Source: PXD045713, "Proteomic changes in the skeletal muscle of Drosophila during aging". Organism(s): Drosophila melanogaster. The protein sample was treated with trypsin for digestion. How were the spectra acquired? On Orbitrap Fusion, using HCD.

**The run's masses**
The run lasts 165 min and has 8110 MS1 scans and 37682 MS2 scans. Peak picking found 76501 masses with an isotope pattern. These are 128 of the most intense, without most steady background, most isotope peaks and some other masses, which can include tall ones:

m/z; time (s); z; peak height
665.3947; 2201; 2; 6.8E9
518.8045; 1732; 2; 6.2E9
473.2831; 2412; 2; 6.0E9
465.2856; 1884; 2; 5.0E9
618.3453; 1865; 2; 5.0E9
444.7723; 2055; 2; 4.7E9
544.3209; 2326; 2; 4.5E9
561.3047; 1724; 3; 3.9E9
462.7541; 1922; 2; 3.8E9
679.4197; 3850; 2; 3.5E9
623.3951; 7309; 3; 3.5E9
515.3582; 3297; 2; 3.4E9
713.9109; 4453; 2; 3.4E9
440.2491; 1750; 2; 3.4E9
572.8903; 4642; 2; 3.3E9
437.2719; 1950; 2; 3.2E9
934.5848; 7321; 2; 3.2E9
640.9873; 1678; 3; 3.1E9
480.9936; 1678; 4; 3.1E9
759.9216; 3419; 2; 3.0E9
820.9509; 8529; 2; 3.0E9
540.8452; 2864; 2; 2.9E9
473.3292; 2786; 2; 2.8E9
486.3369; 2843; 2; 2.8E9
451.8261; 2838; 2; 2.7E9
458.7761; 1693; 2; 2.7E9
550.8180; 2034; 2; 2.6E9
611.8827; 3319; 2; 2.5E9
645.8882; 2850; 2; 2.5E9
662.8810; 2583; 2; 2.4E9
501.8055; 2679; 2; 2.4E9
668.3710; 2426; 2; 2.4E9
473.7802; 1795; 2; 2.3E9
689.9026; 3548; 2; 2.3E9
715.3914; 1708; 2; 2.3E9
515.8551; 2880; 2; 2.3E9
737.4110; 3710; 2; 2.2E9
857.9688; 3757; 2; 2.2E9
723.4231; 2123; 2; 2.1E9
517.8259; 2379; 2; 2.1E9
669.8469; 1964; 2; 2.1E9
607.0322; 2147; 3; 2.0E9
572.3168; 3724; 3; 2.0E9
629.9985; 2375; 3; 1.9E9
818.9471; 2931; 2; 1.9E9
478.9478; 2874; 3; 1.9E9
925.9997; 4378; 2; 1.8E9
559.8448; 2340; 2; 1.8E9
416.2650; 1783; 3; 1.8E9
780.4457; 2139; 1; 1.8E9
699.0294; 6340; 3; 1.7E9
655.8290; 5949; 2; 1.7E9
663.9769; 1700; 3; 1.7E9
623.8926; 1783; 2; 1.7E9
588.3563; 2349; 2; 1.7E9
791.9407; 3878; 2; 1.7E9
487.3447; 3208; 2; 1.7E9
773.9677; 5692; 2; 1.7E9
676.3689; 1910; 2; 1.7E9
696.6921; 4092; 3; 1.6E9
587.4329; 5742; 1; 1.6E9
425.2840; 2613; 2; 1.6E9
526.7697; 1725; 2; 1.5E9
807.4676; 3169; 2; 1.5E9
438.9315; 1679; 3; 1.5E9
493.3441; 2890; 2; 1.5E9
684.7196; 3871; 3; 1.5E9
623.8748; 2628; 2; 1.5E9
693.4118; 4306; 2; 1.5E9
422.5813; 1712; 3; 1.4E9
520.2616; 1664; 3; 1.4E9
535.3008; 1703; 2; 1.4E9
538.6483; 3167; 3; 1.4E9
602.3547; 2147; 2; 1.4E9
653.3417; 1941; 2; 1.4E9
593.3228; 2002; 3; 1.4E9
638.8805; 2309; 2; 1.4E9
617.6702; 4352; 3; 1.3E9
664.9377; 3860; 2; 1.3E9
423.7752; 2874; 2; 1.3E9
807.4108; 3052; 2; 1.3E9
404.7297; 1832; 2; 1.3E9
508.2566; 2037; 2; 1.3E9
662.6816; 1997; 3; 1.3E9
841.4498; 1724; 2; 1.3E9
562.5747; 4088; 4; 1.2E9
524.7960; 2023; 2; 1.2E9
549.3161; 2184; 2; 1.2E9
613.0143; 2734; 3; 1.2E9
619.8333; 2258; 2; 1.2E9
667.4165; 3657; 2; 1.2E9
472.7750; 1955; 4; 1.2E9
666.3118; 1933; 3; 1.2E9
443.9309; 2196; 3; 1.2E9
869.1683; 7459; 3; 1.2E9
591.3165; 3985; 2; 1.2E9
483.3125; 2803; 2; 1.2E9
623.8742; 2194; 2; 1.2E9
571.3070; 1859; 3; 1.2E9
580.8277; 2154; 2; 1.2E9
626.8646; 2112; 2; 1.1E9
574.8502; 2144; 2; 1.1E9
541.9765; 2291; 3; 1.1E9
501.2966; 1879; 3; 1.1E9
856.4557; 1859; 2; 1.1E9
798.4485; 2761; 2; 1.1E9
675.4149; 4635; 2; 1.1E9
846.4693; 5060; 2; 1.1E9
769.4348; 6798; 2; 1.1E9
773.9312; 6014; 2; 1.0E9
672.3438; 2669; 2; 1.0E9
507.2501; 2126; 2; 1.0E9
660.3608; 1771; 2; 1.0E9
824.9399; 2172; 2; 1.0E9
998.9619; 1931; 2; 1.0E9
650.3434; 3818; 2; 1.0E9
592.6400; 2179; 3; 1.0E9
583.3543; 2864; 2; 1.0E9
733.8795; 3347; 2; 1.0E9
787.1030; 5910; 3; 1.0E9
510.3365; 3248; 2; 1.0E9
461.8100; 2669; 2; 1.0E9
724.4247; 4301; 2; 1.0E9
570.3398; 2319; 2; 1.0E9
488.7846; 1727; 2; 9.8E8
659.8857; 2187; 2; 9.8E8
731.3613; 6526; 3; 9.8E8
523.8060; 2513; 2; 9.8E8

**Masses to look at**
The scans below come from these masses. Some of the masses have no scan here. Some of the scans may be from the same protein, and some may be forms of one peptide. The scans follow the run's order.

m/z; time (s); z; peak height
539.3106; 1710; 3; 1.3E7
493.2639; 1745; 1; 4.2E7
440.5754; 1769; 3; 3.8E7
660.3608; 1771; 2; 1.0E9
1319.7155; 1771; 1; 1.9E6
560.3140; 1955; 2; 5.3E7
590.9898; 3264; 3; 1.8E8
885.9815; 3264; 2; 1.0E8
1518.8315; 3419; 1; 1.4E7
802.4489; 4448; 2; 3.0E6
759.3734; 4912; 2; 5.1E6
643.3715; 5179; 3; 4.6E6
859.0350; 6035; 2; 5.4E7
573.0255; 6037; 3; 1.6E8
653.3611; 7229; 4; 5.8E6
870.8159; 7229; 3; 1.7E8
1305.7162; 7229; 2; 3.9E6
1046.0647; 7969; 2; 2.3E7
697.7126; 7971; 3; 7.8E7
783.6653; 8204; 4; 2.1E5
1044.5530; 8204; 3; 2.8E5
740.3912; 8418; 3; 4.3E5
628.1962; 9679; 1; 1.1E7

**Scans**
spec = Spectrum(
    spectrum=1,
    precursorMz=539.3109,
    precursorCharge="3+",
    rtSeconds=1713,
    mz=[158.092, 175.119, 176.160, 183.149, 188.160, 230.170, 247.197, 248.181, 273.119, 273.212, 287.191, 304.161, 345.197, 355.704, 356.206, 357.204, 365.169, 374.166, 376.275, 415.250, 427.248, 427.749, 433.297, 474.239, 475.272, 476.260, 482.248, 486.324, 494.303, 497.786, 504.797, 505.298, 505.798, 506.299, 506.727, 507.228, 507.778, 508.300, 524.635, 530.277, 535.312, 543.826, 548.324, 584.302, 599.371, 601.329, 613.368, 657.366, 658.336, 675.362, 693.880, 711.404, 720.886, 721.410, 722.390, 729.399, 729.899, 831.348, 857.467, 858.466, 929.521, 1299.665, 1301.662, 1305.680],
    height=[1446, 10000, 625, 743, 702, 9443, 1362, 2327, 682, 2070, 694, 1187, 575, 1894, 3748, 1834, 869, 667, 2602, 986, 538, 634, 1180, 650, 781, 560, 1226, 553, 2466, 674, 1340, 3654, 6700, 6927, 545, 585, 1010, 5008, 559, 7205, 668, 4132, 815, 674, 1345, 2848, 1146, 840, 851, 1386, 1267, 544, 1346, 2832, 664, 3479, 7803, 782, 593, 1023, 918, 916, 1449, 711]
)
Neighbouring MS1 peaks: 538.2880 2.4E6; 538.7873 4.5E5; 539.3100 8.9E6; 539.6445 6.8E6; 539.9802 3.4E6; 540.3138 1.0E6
Fragment assignments:
y1 +R	175.119
y5	601.329
y7^2 +QK(+229.16)	543.826
b1 +(+229.16)-G	287.191
b2 +Q	415.250
b3 +D	530.277
b4 +Q	658.336
b5^2 +K(+229.16)	508.300
b7^2 +PI	613.368
b9^2 +TD	721.410
y1-NH3	158.092
y2-NH3	273.119
y3-NH3	374.166
y5-NH3	584.302
y7-NH3^2	535.312
tag ion	230.170
Proposed peptide: (+229.16)-GQDQK(+229.16)PITDR, probability 99%

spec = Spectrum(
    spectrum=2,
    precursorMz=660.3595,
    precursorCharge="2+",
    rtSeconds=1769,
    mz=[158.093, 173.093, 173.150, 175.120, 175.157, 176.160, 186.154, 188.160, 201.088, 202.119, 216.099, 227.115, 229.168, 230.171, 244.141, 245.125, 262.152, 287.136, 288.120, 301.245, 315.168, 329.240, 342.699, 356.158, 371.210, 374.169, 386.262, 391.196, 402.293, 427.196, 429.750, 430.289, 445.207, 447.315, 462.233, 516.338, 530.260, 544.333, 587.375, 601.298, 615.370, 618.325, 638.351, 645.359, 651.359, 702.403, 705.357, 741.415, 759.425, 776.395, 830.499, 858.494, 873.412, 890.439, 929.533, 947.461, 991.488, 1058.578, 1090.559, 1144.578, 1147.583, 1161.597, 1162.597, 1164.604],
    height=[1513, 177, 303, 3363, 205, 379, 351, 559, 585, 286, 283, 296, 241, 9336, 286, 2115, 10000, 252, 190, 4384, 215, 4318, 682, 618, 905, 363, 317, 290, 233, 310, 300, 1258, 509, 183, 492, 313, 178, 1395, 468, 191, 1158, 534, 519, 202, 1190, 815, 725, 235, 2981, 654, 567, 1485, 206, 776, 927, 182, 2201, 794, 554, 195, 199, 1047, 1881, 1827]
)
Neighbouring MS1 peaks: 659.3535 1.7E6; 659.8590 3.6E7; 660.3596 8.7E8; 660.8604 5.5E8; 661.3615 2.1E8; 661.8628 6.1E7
Fragment assignments:
y1 +R	175.120
y2 +S	262.152
y3 +E	391.196
y4 +A	462.233
y6 +GV	618.325
y7 +S	705.357
y8 +A	776.395
y9 +N	890.439
y10 +T	991.488
b1 +(+229.16)-V	329.240
b2 +T	430.289
b3 +N	544.333
b4 +A	615.370
b5 +S	702.403
b6 +G	759.425
b7 +V	858.494
b8 +A	929.533
b9 +E	1058.578
y1-NH3	158.093
y2-H2O	244.141
y2-NH3	245.125
y3-NH3	374.169
y4-NH3	445.207
y6-NH3	601.298
y9-NH3	873.412
b6-H2O	741.415
a1	301.245
a2	402.293
a3	516.338
a4	587.375
a7	830.499
prec-H2O^2	651.359
internal AE-CO	173.093
internal AE	201.088
internal TN	216.099
internal TNA	287.136
internal AES	288.120
internal ASGV	315.168
tag ion	230.171
Proposed peptide: (+229.16)-VTNASGVAESR, probability 99%

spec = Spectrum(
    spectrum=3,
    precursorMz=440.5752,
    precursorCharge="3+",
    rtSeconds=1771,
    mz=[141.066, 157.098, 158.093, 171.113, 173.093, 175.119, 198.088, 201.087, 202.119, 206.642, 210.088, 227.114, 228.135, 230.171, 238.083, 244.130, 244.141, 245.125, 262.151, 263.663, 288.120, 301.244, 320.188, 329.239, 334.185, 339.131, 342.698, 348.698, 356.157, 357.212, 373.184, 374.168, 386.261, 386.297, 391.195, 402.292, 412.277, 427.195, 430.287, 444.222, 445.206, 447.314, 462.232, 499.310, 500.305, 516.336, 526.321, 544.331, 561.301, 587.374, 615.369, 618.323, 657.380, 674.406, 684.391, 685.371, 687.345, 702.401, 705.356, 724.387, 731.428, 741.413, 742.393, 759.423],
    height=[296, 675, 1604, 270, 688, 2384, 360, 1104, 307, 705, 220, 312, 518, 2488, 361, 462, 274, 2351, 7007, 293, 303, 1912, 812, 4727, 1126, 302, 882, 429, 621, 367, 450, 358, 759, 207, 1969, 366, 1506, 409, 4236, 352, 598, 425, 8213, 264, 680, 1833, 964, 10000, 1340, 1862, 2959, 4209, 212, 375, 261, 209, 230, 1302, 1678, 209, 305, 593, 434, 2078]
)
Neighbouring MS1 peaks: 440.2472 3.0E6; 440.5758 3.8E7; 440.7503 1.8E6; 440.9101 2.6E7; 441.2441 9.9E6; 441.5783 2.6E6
The same neutral mass as scan 2, at another charge and at about the same time. Recurring here: that scan's b5, b6, y1, y2, y3, y4, y6 and y7.
Fragment assignments:
y1 +R	175.119
y2 +S	262.151
y3 +E	391.195
y4 +A	462.232
y5 +V	561.301
y6 +G	618.323
y7 +S	705.356
b1 +(+229.16)-V	329.239
b2 +T	430.287
b3 +N	544.331
b4 +A	615.369
b5 +S	702.401
b6 +G	759.423
y1-NH3	158.093
y2-H2O	244.141
y2-NH3	245.125
y3-H2O	373.184
y3-NH3	374.168
y4-H2O	444.222
y4-NH3	445.206
y7-H2O	687.345
b2-H2O	412.277
b3-H2O	526.321
b5-H2O	684.391
b5-NH3	685.371
b6-H2O	741.413
b6-NH3	742.393
a1	301.244
a2	402.292
a3	516.336
a4	587.374
a5	674.406
a6	731.428
internal GV	157.098
internal VA	171.113
internal AE-CO	173.093
internal AE	201.087
internal GVA	228.135
internal SGV	244.130
internal AES	288.120
tag ion	230.171
Proposed peptide: (+229.16)-VTNASGVAESR, probability 99%

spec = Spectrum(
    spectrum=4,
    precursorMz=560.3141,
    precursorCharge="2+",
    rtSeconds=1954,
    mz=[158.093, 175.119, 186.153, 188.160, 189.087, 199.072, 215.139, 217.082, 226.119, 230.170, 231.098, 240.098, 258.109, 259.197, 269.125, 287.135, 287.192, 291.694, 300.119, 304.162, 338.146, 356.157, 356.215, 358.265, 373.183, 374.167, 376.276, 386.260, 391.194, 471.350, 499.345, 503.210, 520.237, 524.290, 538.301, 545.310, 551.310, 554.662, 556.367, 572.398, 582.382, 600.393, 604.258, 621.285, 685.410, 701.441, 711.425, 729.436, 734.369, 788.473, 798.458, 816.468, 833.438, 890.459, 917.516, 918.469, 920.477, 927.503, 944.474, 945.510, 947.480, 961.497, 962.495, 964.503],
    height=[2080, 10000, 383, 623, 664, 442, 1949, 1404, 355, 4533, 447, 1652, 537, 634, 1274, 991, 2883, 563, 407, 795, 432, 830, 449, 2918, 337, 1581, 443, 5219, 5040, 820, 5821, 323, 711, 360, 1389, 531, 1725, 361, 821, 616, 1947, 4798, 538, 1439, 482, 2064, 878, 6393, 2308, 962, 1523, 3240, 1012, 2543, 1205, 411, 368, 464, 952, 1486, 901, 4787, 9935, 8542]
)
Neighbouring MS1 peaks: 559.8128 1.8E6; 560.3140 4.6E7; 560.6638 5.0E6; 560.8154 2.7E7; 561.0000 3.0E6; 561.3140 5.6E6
Fragment assignments:
y1 +R	175.119
y2 +E	304.162
y3 +S	391.194
y4 +E	520.237
y5 +T	621.285
y6 +L	734.369
y7 +V	833.438
b1 +(+229.16)-G	287.192
b2 +V	386.260
b3 +L	499.345
b4 +T	600.393
b5 +E	729.436
b6 +S	816.468
b7 +E	945.510
y1-NH3	158.093
y2-NH3	287.135
y3-H2O	373.183
y3-NH3	374.167
y4-NH3	503.210
y5-NH3	604.258
b4-H2O	582.382
b5-H2O	711.425
b6-H2O	798.458
b7-H2O	927.503
a1	259.197
a2	358.265
a3	471.350
a4	572.398
a5	701.441
a6	788.473
a7	917.516
prec-H2O^2	551.310
internal ES-CO	189.087
internal ES-H2O	199.072
internal LT	215.139
internal ES	217.082
internal TE	231.098
tag ion	230.170
Proposed peptide: (+229.16)-GVLTESER, probability 99%

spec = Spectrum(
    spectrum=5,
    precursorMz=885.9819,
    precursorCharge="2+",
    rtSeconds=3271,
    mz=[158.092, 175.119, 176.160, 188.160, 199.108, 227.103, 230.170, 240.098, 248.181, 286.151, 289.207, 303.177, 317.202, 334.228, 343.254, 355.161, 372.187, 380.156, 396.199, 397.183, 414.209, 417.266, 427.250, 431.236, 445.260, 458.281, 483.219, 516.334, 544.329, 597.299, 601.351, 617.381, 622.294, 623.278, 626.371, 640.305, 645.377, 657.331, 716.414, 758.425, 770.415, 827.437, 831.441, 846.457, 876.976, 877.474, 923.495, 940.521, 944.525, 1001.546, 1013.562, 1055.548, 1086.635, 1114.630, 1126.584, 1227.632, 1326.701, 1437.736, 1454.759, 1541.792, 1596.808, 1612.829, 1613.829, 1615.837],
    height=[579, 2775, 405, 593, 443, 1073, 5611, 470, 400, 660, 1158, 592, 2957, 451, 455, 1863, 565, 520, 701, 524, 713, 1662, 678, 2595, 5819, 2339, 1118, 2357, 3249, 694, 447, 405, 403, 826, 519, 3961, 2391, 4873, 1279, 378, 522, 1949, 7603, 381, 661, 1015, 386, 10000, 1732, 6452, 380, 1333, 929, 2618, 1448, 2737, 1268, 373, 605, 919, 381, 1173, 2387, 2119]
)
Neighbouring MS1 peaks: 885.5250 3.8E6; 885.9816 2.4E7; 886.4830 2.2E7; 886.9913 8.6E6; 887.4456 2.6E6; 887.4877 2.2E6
Fragment assignments:
y1 +R	175.119
y2 +Q	303.177
y3 +Q	431.236
y5 +PE	657.331
y6 +I	770.415
y7 +G	827.437
y8 +L	940.521
y9 +D	1055.548
y10 +A	1126.584
y11 +T	1227.632
y12 +V	1326.701
y13 +Q	1454.759
b1 +(+229.16)-S	317.202
b2 +Q	445.260
b3 +V	544.329
b4 +T	645.377
b5 +A	716.414
b6 +D	831.441
b7 +L	944.525
b8 +G	1001.546
b9 +I	1114.630
y1-NH3	158.092
y2-NH3	286.151
y3-NH3	414.209
y5-NH3	640.305
y8-NH3	923.495
y13-NH3	1437.736
b2-H2O	427.250
a1	289.207
a2	417.266
a3	516.334
a4	617.381
a9	1086.635
prec-H2O^2	876.976
prec-NH3^2	877.474
internal PE-CO	199.108
internal PE	227.103
internal PEQ	355.161
internal PEQQ	483.219
tag ion	230.170
Proposed peptide: (+229.16)-SQVTADLGIPEQQR, probability 99%

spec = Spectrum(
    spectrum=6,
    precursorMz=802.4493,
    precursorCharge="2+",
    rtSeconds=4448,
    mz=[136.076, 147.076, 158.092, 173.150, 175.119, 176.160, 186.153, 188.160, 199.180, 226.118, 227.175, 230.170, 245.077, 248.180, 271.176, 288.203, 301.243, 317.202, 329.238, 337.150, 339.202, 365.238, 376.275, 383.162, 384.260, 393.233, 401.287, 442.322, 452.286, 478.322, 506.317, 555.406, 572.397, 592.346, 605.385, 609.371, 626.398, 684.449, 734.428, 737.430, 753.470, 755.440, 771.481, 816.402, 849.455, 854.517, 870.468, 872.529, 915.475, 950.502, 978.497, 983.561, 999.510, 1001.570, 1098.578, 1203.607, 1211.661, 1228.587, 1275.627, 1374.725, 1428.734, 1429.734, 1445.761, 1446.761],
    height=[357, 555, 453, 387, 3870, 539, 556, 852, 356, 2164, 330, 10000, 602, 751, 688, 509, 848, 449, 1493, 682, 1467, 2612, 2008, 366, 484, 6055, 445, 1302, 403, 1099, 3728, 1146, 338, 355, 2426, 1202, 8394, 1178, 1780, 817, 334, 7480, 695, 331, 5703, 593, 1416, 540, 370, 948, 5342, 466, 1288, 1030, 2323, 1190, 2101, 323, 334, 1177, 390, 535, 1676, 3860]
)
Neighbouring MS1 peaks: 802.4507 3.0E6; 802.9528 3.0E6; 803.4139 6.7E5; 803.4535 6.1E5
Fragment assignments:
y1 +R	175.119
y2 +I	288.203
y3 +L	401.287
y5 +PQ	626.398
y6 +E	755.440
y7 +D	870.468
y8 +E	999.510
y9 +V	1098.578
y10 +I	1211.661
b1 +(+229.16)-Y	393.233
b2 +I	506.317
b3 +V	605.385
b4 +E	734.428
b5 +D	849.455
b6 +E	978.497
b8 +PQ	1203.607
y1-NH3	158.092
y2-NH3	271.176
y3-NH3	384.260
y5-NH3	609.371
y6-H2O	737.430
a1	365.238
a2	478.322
a6	950.502
internal LI-CO	199.180
internal PQ	226.118
internal LI	227.175
internal ED	245.077
internal PQL	339.202
internal PQLI	452.286
Y immonium	136.076
tag ion	230.170
Proposed peptide: (+229.16)-YIVEDEPQLIR, probability 99%

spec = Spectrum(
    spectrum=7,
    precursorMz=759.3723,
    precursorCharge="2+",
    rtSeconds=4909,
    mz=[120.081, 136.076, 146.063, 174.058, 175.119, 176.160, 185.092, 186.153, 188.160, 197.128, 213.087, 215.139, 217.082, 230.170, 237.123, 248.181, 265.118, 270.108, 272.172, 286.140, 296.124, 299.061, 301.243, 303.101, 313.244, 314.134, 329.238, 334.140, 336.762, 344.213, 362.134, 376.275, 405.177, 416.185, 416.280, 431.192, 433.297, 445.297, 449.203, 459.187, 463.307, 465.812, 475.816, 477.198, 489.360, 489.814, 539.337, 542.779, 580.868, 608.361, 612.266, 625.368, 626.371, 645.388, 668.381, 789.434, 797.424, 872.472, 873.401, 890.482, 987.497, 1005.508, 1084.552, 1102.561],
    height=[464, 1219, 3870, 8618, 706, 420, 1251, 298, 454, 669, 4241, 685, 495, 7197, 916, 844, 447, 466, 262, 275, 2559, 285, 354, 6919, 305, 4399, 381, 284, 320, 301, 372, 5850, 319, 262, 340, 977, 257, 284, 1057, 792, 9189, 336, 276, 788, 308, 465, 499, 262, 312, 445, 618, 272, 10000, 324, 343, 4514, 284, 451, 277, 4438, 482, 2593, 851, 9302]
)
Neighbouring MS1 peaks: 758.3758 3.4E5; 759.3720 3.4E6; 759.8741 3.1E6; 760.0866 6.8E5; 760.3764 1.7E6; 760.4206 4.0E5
Fragment assignments:
y1 +K(+229.16)	376.275
y2 +S	463.307
y3 +Y	626.371
y4 +Y	789.434
y5 +T	890.482
y6 +D	1005.508
y7 +P	1102.561
b1 +(+42.01)-M	174.058
b2 +E	303.101
b3 +I	416.185
y2-H2O	445.297
y3-H2O	608.361
y5-H2O	872.472
y6-H2O	987.497
y7-H2O	1084.552
y7-H2O^2	542.779
a1	146.063
internal PD-CO	185.092
internal PD	213.087
internal DT	217.082
internal TY-CO	237.123
internal TY	265.118
internal PDT-H2O	296.124
internal PDT	314.134
internal PDTY	477.198
Y immonium	136.076
tag ion	230.170
Proposed peptide: (+42.01)-MEIPDTYYSK(+229.16), probability 99%

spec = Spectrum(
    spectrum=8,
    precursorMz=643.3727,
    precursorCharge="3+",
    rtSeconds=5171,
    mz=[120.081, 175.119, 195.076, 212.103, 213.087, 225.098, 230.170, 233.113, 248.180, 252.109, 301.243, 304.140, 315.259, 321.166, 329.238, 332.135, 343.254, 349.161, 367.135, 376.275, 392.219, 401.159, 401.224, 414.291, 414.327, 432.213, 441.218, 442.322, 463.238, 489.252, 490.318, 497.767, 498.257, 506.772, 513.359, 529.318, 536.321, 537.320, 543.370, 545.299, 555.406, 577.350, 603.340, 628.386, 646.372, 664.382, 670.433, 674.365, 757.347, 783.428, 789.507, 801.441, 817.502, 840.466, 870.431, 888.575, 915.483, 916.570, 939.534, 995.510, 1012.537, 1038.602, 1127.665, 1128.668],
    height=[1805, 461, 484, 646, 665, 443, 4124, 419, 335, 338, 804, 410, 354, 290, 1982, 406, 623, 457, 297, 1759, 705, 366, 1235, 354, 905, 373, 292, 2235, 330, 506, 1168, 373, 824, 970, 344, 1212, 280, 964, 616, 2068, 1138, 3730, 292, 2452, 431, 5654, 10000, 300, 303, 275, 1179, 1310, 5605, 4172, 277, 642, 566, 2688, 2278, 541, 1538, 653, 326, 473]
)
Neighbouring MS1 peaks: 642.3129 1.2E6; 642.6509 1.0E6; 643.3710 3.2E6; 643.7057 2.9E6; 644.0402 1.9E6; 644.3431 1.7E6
Fragment assignments:
y1 +K(+229.16)	376.275
y2 +N	490.318
y3 +S	577.350
y4 +S	664.382
y5 +H	801.441
y5^2	401.224
y6 +N	915.483
y7 +P	1012.537
y7^2	506.772
b1 +(+229.16)-V	329.238
b2 +I	442.322
b3 +L	555.406
b4 +D	670.433
b5 +F	817.502
b6 +V	916.570
b8 +PN	1127.665
y4-H2O	646.372
y5-H2O	783.428
y5-H2O^2	392.219
y7-NH3	995.510
y7-H2O^2	497.767
y7-NH3^2	498.257
a1	301.243
a2	414.327
a5	789.507
a6	888.575
internal PN	212.103
internal HS	225.098
internal NH	252.109
internal PNH	349.161
F immonium	120.081
tag ion	230.170
Proposed peptide: (+229.16)-VILDFVPNHSSNK(+229.16), probability 99%

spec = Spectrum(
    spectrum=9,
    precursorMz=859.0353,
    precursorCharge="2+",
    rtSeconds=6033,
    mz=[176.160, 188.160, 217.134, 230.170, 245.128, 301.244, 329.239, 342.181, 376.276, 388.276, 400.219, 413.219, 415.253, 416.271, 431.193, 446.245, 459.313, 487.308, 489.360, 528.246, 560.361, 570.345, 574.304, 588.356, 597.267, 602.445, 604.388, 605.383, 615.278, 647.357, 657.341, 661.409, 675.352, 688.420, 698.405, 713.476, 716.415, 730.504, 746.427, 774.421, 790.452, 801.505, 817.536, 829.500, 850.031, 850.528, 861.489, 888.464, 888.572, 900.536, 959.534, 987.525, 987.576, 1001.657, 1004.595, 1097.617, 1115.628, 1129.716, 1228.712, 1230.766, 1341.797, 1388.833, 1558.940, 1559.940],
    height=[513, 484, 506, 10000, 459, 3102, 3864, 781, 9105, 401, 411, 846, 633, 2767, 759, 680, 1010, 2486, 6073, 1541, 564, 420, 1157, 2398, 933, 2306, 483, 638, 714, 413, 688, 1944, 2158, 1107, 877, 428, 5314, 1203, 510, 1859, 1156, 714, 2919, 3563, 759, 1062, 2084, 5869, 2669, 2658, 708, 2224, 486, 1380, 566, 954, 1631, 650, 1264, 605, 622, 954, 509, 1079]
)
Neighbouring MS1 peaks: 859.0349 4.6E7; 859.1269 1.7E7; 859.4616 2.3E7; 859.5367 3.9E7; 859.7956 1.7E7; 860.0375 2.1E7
Fragment assignments:
y1 +K(+229.16)	376.276
y2 +I	489.360
y3 +L	602.445
y4 +Q	730.504
y5 +S	817.536
y6 +A	888.572
y7 +L	1001.657
y8 +Q	1129.716
y9 +T	1230.766
y11 +SA	1388.833
b1 +(+229.16)-V	329.239
b2 +S	416.271
b3 +A	487.308
b4 +T	588.356
b5 +Q	716.415
b6 +L	829.500
b7 +A	900.536
b8 +S	987.576
b9 +Q	1115.628
b10 +L	1228.712
b11 +I	1341.797
y4-NH3	713.476
b4-H2O	570.345
b5-H2O	698.405
b9-H2O	1097.617
a1	301.244
a2	388.276
a3	459.313
a4	560.361
a5	688.420
a6	801.505
prec-H2O^2	850.031
prec-NH3^2	850.528
internal QLAS	400.219
tag ion	230.170
Proposed peptide: (+229.16)-VSATQLASQLIK(+229.16), probability 99%

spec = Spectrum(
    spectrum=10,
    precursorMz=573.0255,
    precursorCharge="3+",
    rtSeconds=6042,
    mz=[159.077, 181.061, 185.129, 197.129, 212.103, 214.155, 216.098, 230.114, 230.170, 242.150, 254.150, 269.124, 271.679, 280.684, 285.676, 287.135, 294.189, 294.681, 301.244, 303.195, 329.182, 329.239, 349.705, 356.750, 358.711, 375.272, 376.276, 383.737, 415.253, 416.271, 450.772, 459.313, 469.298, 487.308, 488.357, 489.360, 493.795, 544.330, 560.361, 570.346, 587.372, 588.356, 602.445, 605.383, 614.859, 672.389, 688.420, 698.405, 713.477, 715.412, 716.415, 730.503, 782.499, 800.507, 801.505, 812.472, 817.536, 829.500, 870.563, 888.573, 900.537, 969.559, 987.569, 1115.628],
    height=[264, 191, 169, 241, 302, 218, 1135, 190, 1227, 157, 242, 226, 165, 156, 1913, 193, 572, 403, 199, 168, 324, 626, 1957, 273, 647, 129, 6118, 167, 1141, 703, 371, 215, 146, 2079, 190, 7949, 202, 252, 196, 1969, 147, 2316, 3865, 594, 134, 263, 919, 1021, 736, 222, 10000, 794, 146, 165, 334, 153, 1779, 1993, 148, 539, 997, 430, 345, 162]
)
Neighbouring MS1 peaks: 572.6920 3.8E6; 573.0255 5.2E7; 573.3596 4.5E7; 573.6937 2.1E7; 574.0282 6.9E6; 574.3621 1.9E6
The same neutral mass as scan 9, at another charge and at about the same time. Shared peaks include that scan's b8, b9, y1, y2, y3, y4, y5 and y6.
Fragment assignments:
y1 +K(+229.16)	376.276
y2 +I	489.360
y3 +L	602.445
y4 +Q	730.503
y5 +S	817.536
y6 +A	888.573
b1 +(+229.16)-V	329.239
b2 +S	416.271
b3 +A	487.308
b4 +T	588.356
b5 +Q	716.415
b6 +L	829.500
b7 +A	900.537
b8 +S	987.569
b9 +Q	1115.628
y4-NH3	713.477
y5-NH3	800.507
y6-H2O	870.563
b3-H2O	469.298
b4-H2O	570.346
b5-H2O	698.405
b6-NH3	812.472
b8-H2O	969.559
a1	301.244
a3	459.313
a4	560.361
a5	688.420
a6	801.505
internal SA	159.077
internal LA	185.129
internal TQ-H2O	212.103
internal QL-CO	214.155
internal SQ	216.098
internal TQ	230.114
internal QL	242.150
internal ASQ-H2O	269.124
internal ASQ	287.135
internal SQL	329.182
tag ion	230.170
Proposed peptide: (+229.16)-VSATQLASQLIK(+229.16), probability 99%

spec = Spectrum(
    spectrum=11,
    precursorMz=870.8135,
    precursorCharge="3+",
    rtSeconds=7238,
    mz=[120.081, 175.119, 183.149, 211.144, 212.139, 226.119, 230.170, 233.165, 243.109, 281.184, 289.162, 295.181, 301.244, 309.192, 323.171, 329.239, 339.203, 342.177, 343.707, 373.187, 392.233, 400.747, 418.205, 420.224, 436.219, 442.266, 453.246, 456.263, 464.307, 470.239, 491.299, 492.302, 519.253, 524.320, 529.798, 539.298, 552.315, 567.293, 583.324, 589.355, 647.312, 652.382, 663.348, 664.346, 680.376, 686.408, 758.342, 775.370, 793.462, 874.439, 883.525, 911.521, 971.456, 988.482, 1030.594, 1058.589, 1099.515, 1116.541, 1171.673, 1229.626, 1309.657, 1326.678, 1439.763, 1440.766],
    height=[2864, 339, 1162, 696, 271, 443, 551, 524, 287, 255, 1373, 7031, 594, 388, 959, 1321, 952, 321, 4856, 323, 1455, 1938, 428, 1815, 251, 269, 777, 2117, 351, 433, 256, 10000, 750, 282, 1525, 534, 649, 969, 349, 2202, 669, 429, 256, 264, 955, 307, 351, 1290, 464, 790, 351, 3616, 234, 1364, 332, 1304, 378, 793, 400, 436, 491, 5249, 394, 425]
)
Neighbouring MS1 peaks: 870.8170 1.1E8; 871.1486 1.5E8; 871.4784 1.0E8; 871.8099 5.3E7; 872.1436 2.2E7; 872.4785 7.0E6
Fragment assignments:
y1 +R	175.119
y3 +GG	289.162
y4 +E	418.205
y5 +T	519.253
y6 +Q	647.312
y7 +Q	775.370
y8 +V	874.439
y9 +N	988.482
y10 +Q	1116.541
y11 +L	1229.626
y12 +P	1326.678
y13 +I	1439.763
b1 +(+229.16)-V	329.239
b2 +Y	492.302
b3 +P	589.355
b4 +P	686.408
b6 +PQ	911.521
b7 +F	1058.589
b8 +I	1171.673
y7-NH3	758.342
y9-NH3	971.456
y10-NH3	1099.515
y12-NH3	1309.657
a1	301.244
a2	464.307
a6	883.525
a7	1030.594
internal IP-CO	183.149
internal IP	211.144
internal PQ	226.119
internal QN	243.109
internal PPQ	323.171
internal PLQ	339.203
internal QNV	342.177
internal PQF	373.187
internal PPPQ	420.224
internal PLQN	453.246
internal PPQF	470.239
internal PLQNV	552.315
internal PPPQF	567.293
internal PPQFI	583.324
internal PPPQFI	680.376
F immonium	120.081
tag ion	230.170
y13+i	1440.766
Proposed peptide: (+229.16)-VYPPPQFIIPLQNVQQTEGGR, probability 99%

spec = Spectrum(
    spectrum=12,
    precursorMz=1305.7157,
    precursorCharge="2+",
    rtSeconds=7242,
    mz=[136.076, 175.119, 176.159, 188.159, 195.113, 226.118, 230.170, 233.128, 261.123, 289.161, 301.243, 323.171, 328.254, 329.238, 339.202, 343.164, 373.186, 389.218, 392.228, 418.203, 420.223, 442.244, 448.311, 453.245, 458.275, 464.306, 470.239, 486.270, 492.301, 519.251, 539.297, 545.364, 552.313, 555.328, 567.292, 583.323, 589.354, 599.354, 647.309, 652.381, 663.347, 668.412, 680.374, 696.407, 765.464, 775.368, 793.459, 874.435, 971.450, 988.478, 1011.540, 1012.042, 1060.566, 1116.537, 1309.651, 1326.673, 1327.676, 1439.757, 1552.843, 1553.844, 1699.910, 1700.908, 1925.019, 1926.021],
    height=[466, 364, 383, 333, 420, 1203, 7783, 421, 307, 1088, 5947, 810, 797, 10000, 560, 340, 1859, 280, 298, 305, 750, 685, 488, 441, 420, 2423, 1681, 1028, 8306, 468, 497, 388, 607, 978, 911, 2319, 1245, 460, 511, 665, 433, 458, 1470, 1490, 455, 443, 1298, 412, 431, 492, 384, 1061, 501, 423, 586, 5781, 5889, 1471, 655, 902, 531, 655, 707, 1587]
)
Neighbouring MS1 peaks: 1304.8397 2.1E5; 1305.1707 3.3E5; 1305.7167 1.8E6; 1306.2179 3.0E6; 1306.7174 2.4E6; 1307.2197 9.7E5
The same neutral mass as scan 11, at another charge and at about the same time. The peaks in common include that scan's y5, y6, y7, y8, y9, y10, y12 and y13.
Fragment assignments:
y1 +R	175.119
y3 +GG	289.161
y4 +E	418.203
y5 +T	519.251
y6 +Q	647.309
y7 +Q	775.368
y8 +V	874.435
y9 +N	988.478
y10 +Q	1116.537
y12 +PL	1326.673
y13 +I	1439.757
y14 +I	1552.843
y15 +F	1699.910
y17 +PQ	1925.019
y18^2 +P	1011.540
b1 +(+229.16)-V	329.238
b2 +Y	492.301
b3 +P	589.354
y9-NH3	971.450
y12-NH3	1309.651
a1	301.243
a2	464.306
internal PP	195.113
internal PQ	226.118
internal YP-CO	233.128
internal YP	261.123
internal PPQ	323.171
internal PLQ	339.202
internal PQF	373.186
internal QFI	389.218
internal PPPQ	420.223
internal PLQN	453.245
internal PPQF	470.239
internal PQFI	486.270
internal PLQNV	552.313
internal PPPQF	567.292
internal PPQFI	583.323
internal PQFII	599.354
internal PPPQFI	680.374
internal PPQFII	696.407
Y immonium	136.076
tag ion	230.170
y12+i	1327.676
y14+i	1553.844
y15+i	1700.908
y17+i	1926.021
Proposed peptide: (+229.16)-VYPPPQFIIPLQNVQQTEGGR, probability 99%

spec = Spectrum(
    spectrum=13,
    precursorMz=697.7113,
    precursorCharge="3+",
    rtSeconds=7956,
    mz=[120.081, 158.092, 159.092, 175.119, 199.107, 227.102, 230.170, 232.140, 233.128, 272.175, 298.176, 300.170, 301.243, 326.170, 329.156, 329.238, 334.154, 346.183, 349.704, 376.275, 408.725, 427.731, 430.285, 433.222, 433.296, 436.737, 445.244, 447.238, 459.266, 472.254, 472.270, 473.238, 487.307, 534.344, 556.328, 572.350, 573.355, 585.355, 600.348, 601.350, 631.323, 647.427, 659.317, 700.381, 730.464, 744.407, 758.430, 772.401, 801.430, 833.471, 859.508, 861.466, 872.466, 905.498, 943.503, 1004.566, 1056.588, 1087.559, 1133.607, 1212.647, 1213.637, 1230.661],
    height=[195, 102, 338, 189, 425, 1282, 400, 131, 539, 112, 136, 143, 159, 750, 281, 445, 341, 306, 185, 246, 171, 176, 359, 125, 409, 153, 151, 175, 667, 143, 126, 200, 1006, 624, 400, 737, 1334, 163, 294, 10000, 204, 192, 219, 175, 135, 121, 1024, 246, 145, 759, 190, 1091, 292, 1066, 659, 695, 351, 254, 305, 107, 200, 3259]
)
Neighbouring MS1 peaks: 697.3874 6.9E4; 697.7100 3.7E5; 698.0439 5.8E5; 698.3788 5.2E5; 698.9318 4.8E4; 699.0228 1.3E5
Fragment assignments:
y1 +R	175.119
y2 +G	232.140
y3 +N	346.183
y4 +I	459.266
y5 +L	572.350
y6 +W	758.430
y7 +F	905.498
y8 +V	1004.566
y9 +E	1133.607
y10 +P	1230.661
b1 +(+229.16)-V	329.238
b2 +T	430.285
b3 +G	487.307
b4 +N	601.350
b6 +PY	861.466
b8 +PE	1087.559
y1-NH3	158.092
y3-NH3	329.156
y10-H2O	1212.647
y10-NH3	1213.637
a1	301.243
a4	573.355
a6	833.471
internal PE-CO	199.107
internal PE	227.102
internal WL-CO	272.175
internal WL	300.170
internal PEV	326.170
internal FW	334.154
internal VFW	433.222
internal FWL	447.238
internal PEVF	473.238
internal PEVFW	659.317
internal PEVFWL	772.401
F immonium	120.081
W immonium	159.092
tag ion	230.170
Proposed peptide: (+229.16)-VTGNPYPEVFWLINGR, probability 99%
Probable co-eluting peptide: (+229.16)-NQIDTAALIEM(+15.99)LTGK(+229.16) (3+), giving y1 376.275, y2 433.296, b2 472.270, y3 534.344, b3 585.355, y4 647.427, b4 700.381, b5 801.430, b6 872.466, b7 943.503, b8 1056.588

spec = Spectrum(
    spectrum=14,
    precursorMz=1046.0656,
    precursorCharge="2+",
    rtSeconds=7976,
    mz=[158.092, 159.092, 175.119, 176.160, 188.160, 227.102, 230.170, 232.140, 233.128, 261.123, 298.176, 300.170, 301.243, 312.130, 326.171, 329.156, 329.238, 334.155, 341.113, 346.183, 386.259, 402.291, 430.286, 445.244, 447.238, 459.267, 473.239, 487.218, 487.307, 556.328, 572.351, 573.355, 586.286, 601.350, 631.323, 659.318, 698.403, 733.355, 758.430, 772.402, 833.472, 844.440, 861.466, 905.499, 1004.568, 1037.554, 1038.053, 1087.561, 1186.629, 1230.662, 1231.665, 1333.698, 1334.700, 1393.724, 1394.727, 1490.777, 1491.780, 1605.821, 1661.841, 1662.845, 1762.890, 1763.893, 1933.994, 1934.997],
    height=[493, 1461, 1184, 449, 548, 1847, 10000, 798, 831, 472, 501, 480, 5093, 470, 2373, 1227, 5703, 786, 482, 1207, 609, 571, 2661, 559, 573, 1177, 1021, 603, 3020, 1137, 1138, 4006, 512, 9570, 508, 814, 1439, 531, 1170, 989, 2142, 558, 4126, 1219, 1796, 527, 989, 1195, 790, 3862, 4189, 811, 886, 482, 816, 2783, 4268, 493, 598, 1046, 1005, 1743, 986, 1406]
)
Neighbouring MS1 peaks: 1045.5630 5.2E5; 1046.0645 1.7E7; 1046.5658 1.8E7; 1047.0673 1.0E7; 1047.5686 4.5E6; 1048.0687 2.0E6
Same neutral mass as scan 13, at another charge and at about the same time. Shared peaks include that scan's y2, y3, y4, y5, y6, y7, y8 and y10.
Fragment assignments:
y1 +R	175.119
y2 +G	232.140
y3 +N	346.183
y4 +I	459.267
y5 +L	572.351
y6 +W	758.430
y7 +F	905.499
y8 +V	1004.568
y10 +PE	1230.662
y11 +Y	1393.724
y12 +P	1490.777
y14 +GN	1661.841
y15 +T	1762.890
b1 +(+229.16)-V	329.238
b2 +T	430.286
b3 +G	487.307
b4 +N	601.350
b5 +P	698.403
b6 +Y	861.466
b8 +PE	1087.561
b9 +V	1186.629
b10 +F	1333.698
y1-NH3	158.092
y3-NH3	329.156
b6-NH3	844.440
a1	301.243
a2	402.291
a4	573.355
a6	833.472
prec-NH3^2	1037.554
internal PE	227.102
internal PY-CO	233.128
internal PY	261.123
internal WL	300.170
internal PEV	326.171
internal FW	334.155
internal FWL	447.238
internal PEVF	473.239
internal PYPE	487.218
internal PYPEV	586.286
internal PEVFW	659.318
internal PYPEVF	733.355
internal PEVFWL	772.402
W immonium	159.092
tag ion	230.170
prec-NH3^2+i	1038.053
y10+i	1231.665
b10+i	1334.700
y11+i	1394.727
y12+i	1491.780
y14+i	1662.845
y15+i	1763.893
Proposed peptide: (+229.16)-VTGNPYPEVFWLINGR, probability 99%

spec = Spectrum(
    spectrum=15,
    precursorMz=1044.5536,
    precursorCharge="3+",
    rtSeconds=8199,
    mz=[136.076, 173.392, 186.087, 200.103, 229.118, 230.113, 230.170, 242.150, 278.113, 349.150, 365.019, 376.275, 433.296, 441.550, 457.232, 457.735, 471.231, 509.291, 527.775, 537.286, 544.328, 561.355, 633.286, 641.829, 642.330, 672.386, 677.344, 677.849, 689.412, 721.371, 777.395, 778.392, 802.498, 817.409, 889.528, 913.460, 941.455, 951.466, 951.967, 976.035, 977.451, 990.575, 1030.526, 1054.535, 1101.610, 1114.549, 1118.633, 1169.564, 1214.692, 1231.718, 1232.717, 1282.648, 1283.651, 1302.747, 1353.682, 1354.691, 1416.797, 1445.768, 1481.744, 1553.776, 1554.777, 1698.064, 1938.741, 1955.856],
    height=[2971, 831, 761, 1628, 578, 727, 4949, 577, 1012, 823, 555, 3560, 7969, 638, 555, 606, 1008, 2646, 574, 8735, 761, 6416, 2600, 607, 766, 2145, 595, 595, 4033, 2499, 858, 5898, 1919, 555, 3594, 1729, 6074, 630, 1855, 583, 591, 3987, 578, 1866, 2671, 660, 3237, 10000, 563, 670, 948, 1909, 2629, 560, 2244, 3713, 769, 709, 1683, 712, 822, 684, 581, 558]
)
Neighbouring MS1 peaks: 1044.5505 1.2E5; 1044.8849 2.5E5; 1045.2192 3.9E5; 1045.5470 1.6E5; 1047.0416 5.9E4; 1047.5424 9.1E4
Fragment assignments:
y1 +K(+229.16)	376.275
y2 +G	433.296
y3 +Q	561.355
y4 +Q	689.412
y5 +L	802.498
y6 +S	889.528
y7 +T	990.575
y8 +Q	1118.633
y9 +I	1231.718
y10 +A	1302.747
y11 +N	1416.797
b3 +(+229.16)-SGY	537.286
b5 +PS	721.371
b6 +G	778.392
b7 +Y	941.455
b8 +I	1054.535
b9 +D	1169.564
b10 +L	1282.648
b11 +A	1353.682
b12 +Q	1481.744
y3-NH3	544.328
y4-NH3	672.386
y8-NH3	1101.610
y9-NH3	1214.692
a3	509.291
a7	913.460
internal NA	186.087
internal AQ	200.103
internal ID	229.118
internal QT	230.113
internal IQ	242.150
internal YN	278.113
internal AYN	349.150
internal PSGYID	633.286
Y immonium	136.076
tag ion	230.170
y9+i	1232.717
b10+i	1283.651
b11+i	1354.691
Proposed peptide: (+229.16)-SGYPSGYIDLAQAYNAIQTSLQQGK(+229.16), probability 99%

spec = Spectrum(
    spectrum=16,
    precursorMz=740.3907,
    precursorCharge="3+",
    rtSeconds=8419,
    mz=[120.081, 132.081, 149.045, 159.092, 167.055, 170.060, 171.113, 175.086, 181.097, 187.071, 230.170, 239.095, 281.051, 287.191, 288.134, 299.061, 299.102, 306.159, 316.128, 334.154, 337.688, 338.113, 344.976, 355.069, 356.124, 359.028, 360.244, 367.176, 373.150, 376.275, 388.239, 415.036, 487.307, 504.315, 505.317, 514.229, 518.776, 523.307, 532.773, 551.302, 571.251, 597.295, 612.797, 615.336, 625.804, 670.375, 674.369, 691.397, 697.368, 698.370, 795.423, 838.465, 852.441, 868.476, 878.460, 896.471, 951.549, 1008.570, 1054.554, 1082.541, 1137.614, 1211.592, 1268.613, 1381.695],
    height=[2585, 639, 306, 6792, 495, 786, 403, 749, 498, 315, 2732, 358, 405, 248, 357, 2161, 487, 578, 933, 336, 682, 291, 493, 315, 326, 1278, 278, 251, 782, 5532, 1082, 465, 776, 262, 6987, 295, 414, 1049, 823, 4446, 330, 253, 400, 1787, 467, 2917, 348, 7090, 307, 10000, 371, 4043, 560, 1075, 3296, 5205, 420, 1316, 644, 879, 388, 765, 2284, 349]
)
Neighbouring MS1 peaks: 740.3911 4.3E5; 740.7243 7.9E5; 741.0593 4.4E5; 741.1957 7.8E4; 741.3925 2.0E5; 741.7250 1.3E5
Fragment assignments:
y1 +K(+229.16)	376.275
y2 +E	505.317
y3 +W	691.397
y4 +F	838.465
y5 +L	951.549
y6 +G	1008.570
y7 +E	1137.614
b1 +(+229.16)-G	287.191
b2 +T	388.239
b3 +Y	551.302
b4 +F	698.370
b5 +P	795.423
b6 +T	896.471
b7 +W	1082.541
b8 +E	1211.592
b9 +G	1268.613
b10 +L	1381.695
y2-H2O	487.307
y3-NH3	674.369
y3-NH3^2	337.688
b6-H2O	878.460
a2	360.244
a3	523.307
a4	670.375
a6	868.476
a7	1054.554
internal GL	171.113
internal EG	187.071
internal TW	288.134
internal FW-CO	306.159
internal WE	316.128
internal FW	334.154
internal WEG	373.150
internal PTWE	514.229
internal PTWEG	571.251
F immonium	120.081
W immonium	159.092
tag ion	230.170
Proposed peptide: (+229.16)-GTYFPTWEGLFWEK(+229.16), probability 99%

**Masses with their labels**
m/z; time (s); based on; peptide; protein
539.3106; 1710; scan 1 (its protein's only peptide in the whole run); (+229.16)-GQDQK(+229.16)PITDR; Snx21 (rests on one peptide)
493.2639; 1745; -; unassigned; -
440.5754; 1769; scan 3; (+229.16)-VTNASGVAESR; sls
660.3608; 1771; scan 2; (+229.16)-VTNASGVAESR; sls
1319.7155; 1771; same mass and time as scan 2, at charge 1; (+229.16)-VTNASGVAESR; sls
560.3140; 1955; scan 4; (+229.16)-GVLTESER; Synd
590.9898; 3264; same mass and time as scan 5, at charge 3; (+229.16)-SQVTADLGIPEQQR; sls
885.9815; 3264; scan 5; (+229.16)-SQVTADLGIPEQQR; sls
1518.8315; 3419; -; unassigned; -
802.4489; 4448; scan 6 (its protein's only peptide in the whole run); (+229.16)-YIVEDEPQLIR; glutathione-specific gamma-glutamylcyclotransferase (Q9VYK7) (rests on one peptide)
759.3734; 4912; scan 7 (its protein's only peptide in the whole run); (+42.01)-MEIPDTYYSK(+229.16); DCTN5-p25 (rests on one peptide)
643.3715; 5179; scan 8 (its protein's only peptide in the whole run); (+229.16)-VILDFVPNHSSNK(+229.16); alpha-glucosidase (B5RJ23) (rests on one peptide)
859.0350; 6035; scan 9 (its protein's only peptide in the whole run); (+229.16)-VSATQLASQLIK(+229.16); GC1 (rests on one peptide)
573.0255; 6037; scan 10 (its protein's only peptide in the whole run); (+229.16)-VSATQLASQLIK(+229.16); GC1 (rests on one peptide)
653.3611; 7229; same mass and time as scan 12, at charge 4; (+229.16)-VYPPPQFIIPLQNVQQTEGGR; sls
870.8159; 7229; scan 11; (+229.16)-VYPPPQFIIPLQNVQQTEGGR; sls
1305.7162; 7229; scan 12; (+229.16)-VYPPPQFIIPLQNVQQTEGGR; sls
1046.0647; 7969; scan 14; (+229.16)-VTGNPYPEVFWLINGR; sls
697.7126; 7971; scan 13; (+229.16)-VTGNPYPEVFWLINGR; sls
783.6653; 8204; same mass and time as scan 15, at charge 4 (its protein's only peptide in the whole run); (+229.16)-SGYPSGYIDLAQAYNAIQTSLQQGK(+229.16); Cog4 (rests on one peptide)
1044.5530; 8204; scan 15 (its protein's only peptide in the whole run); (+229.16)-SGYPSGYIDLAQAYNAIQTSLQQGK(+229.16); Cog4 (rests on one peptide)
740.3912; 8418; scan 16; (+229.16)-GTYFPTWEGLFWEK(+229.16); Prp8
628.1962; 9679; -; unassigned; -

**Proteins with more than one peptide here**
- Scans 2, 3, 5, 11, 12, 13 and 14: 4 peptides of Titin (sls, Q9I7U4). These scans cover residues 395-410, 614-634, 694-704 and 847-860 of its 18141 residues.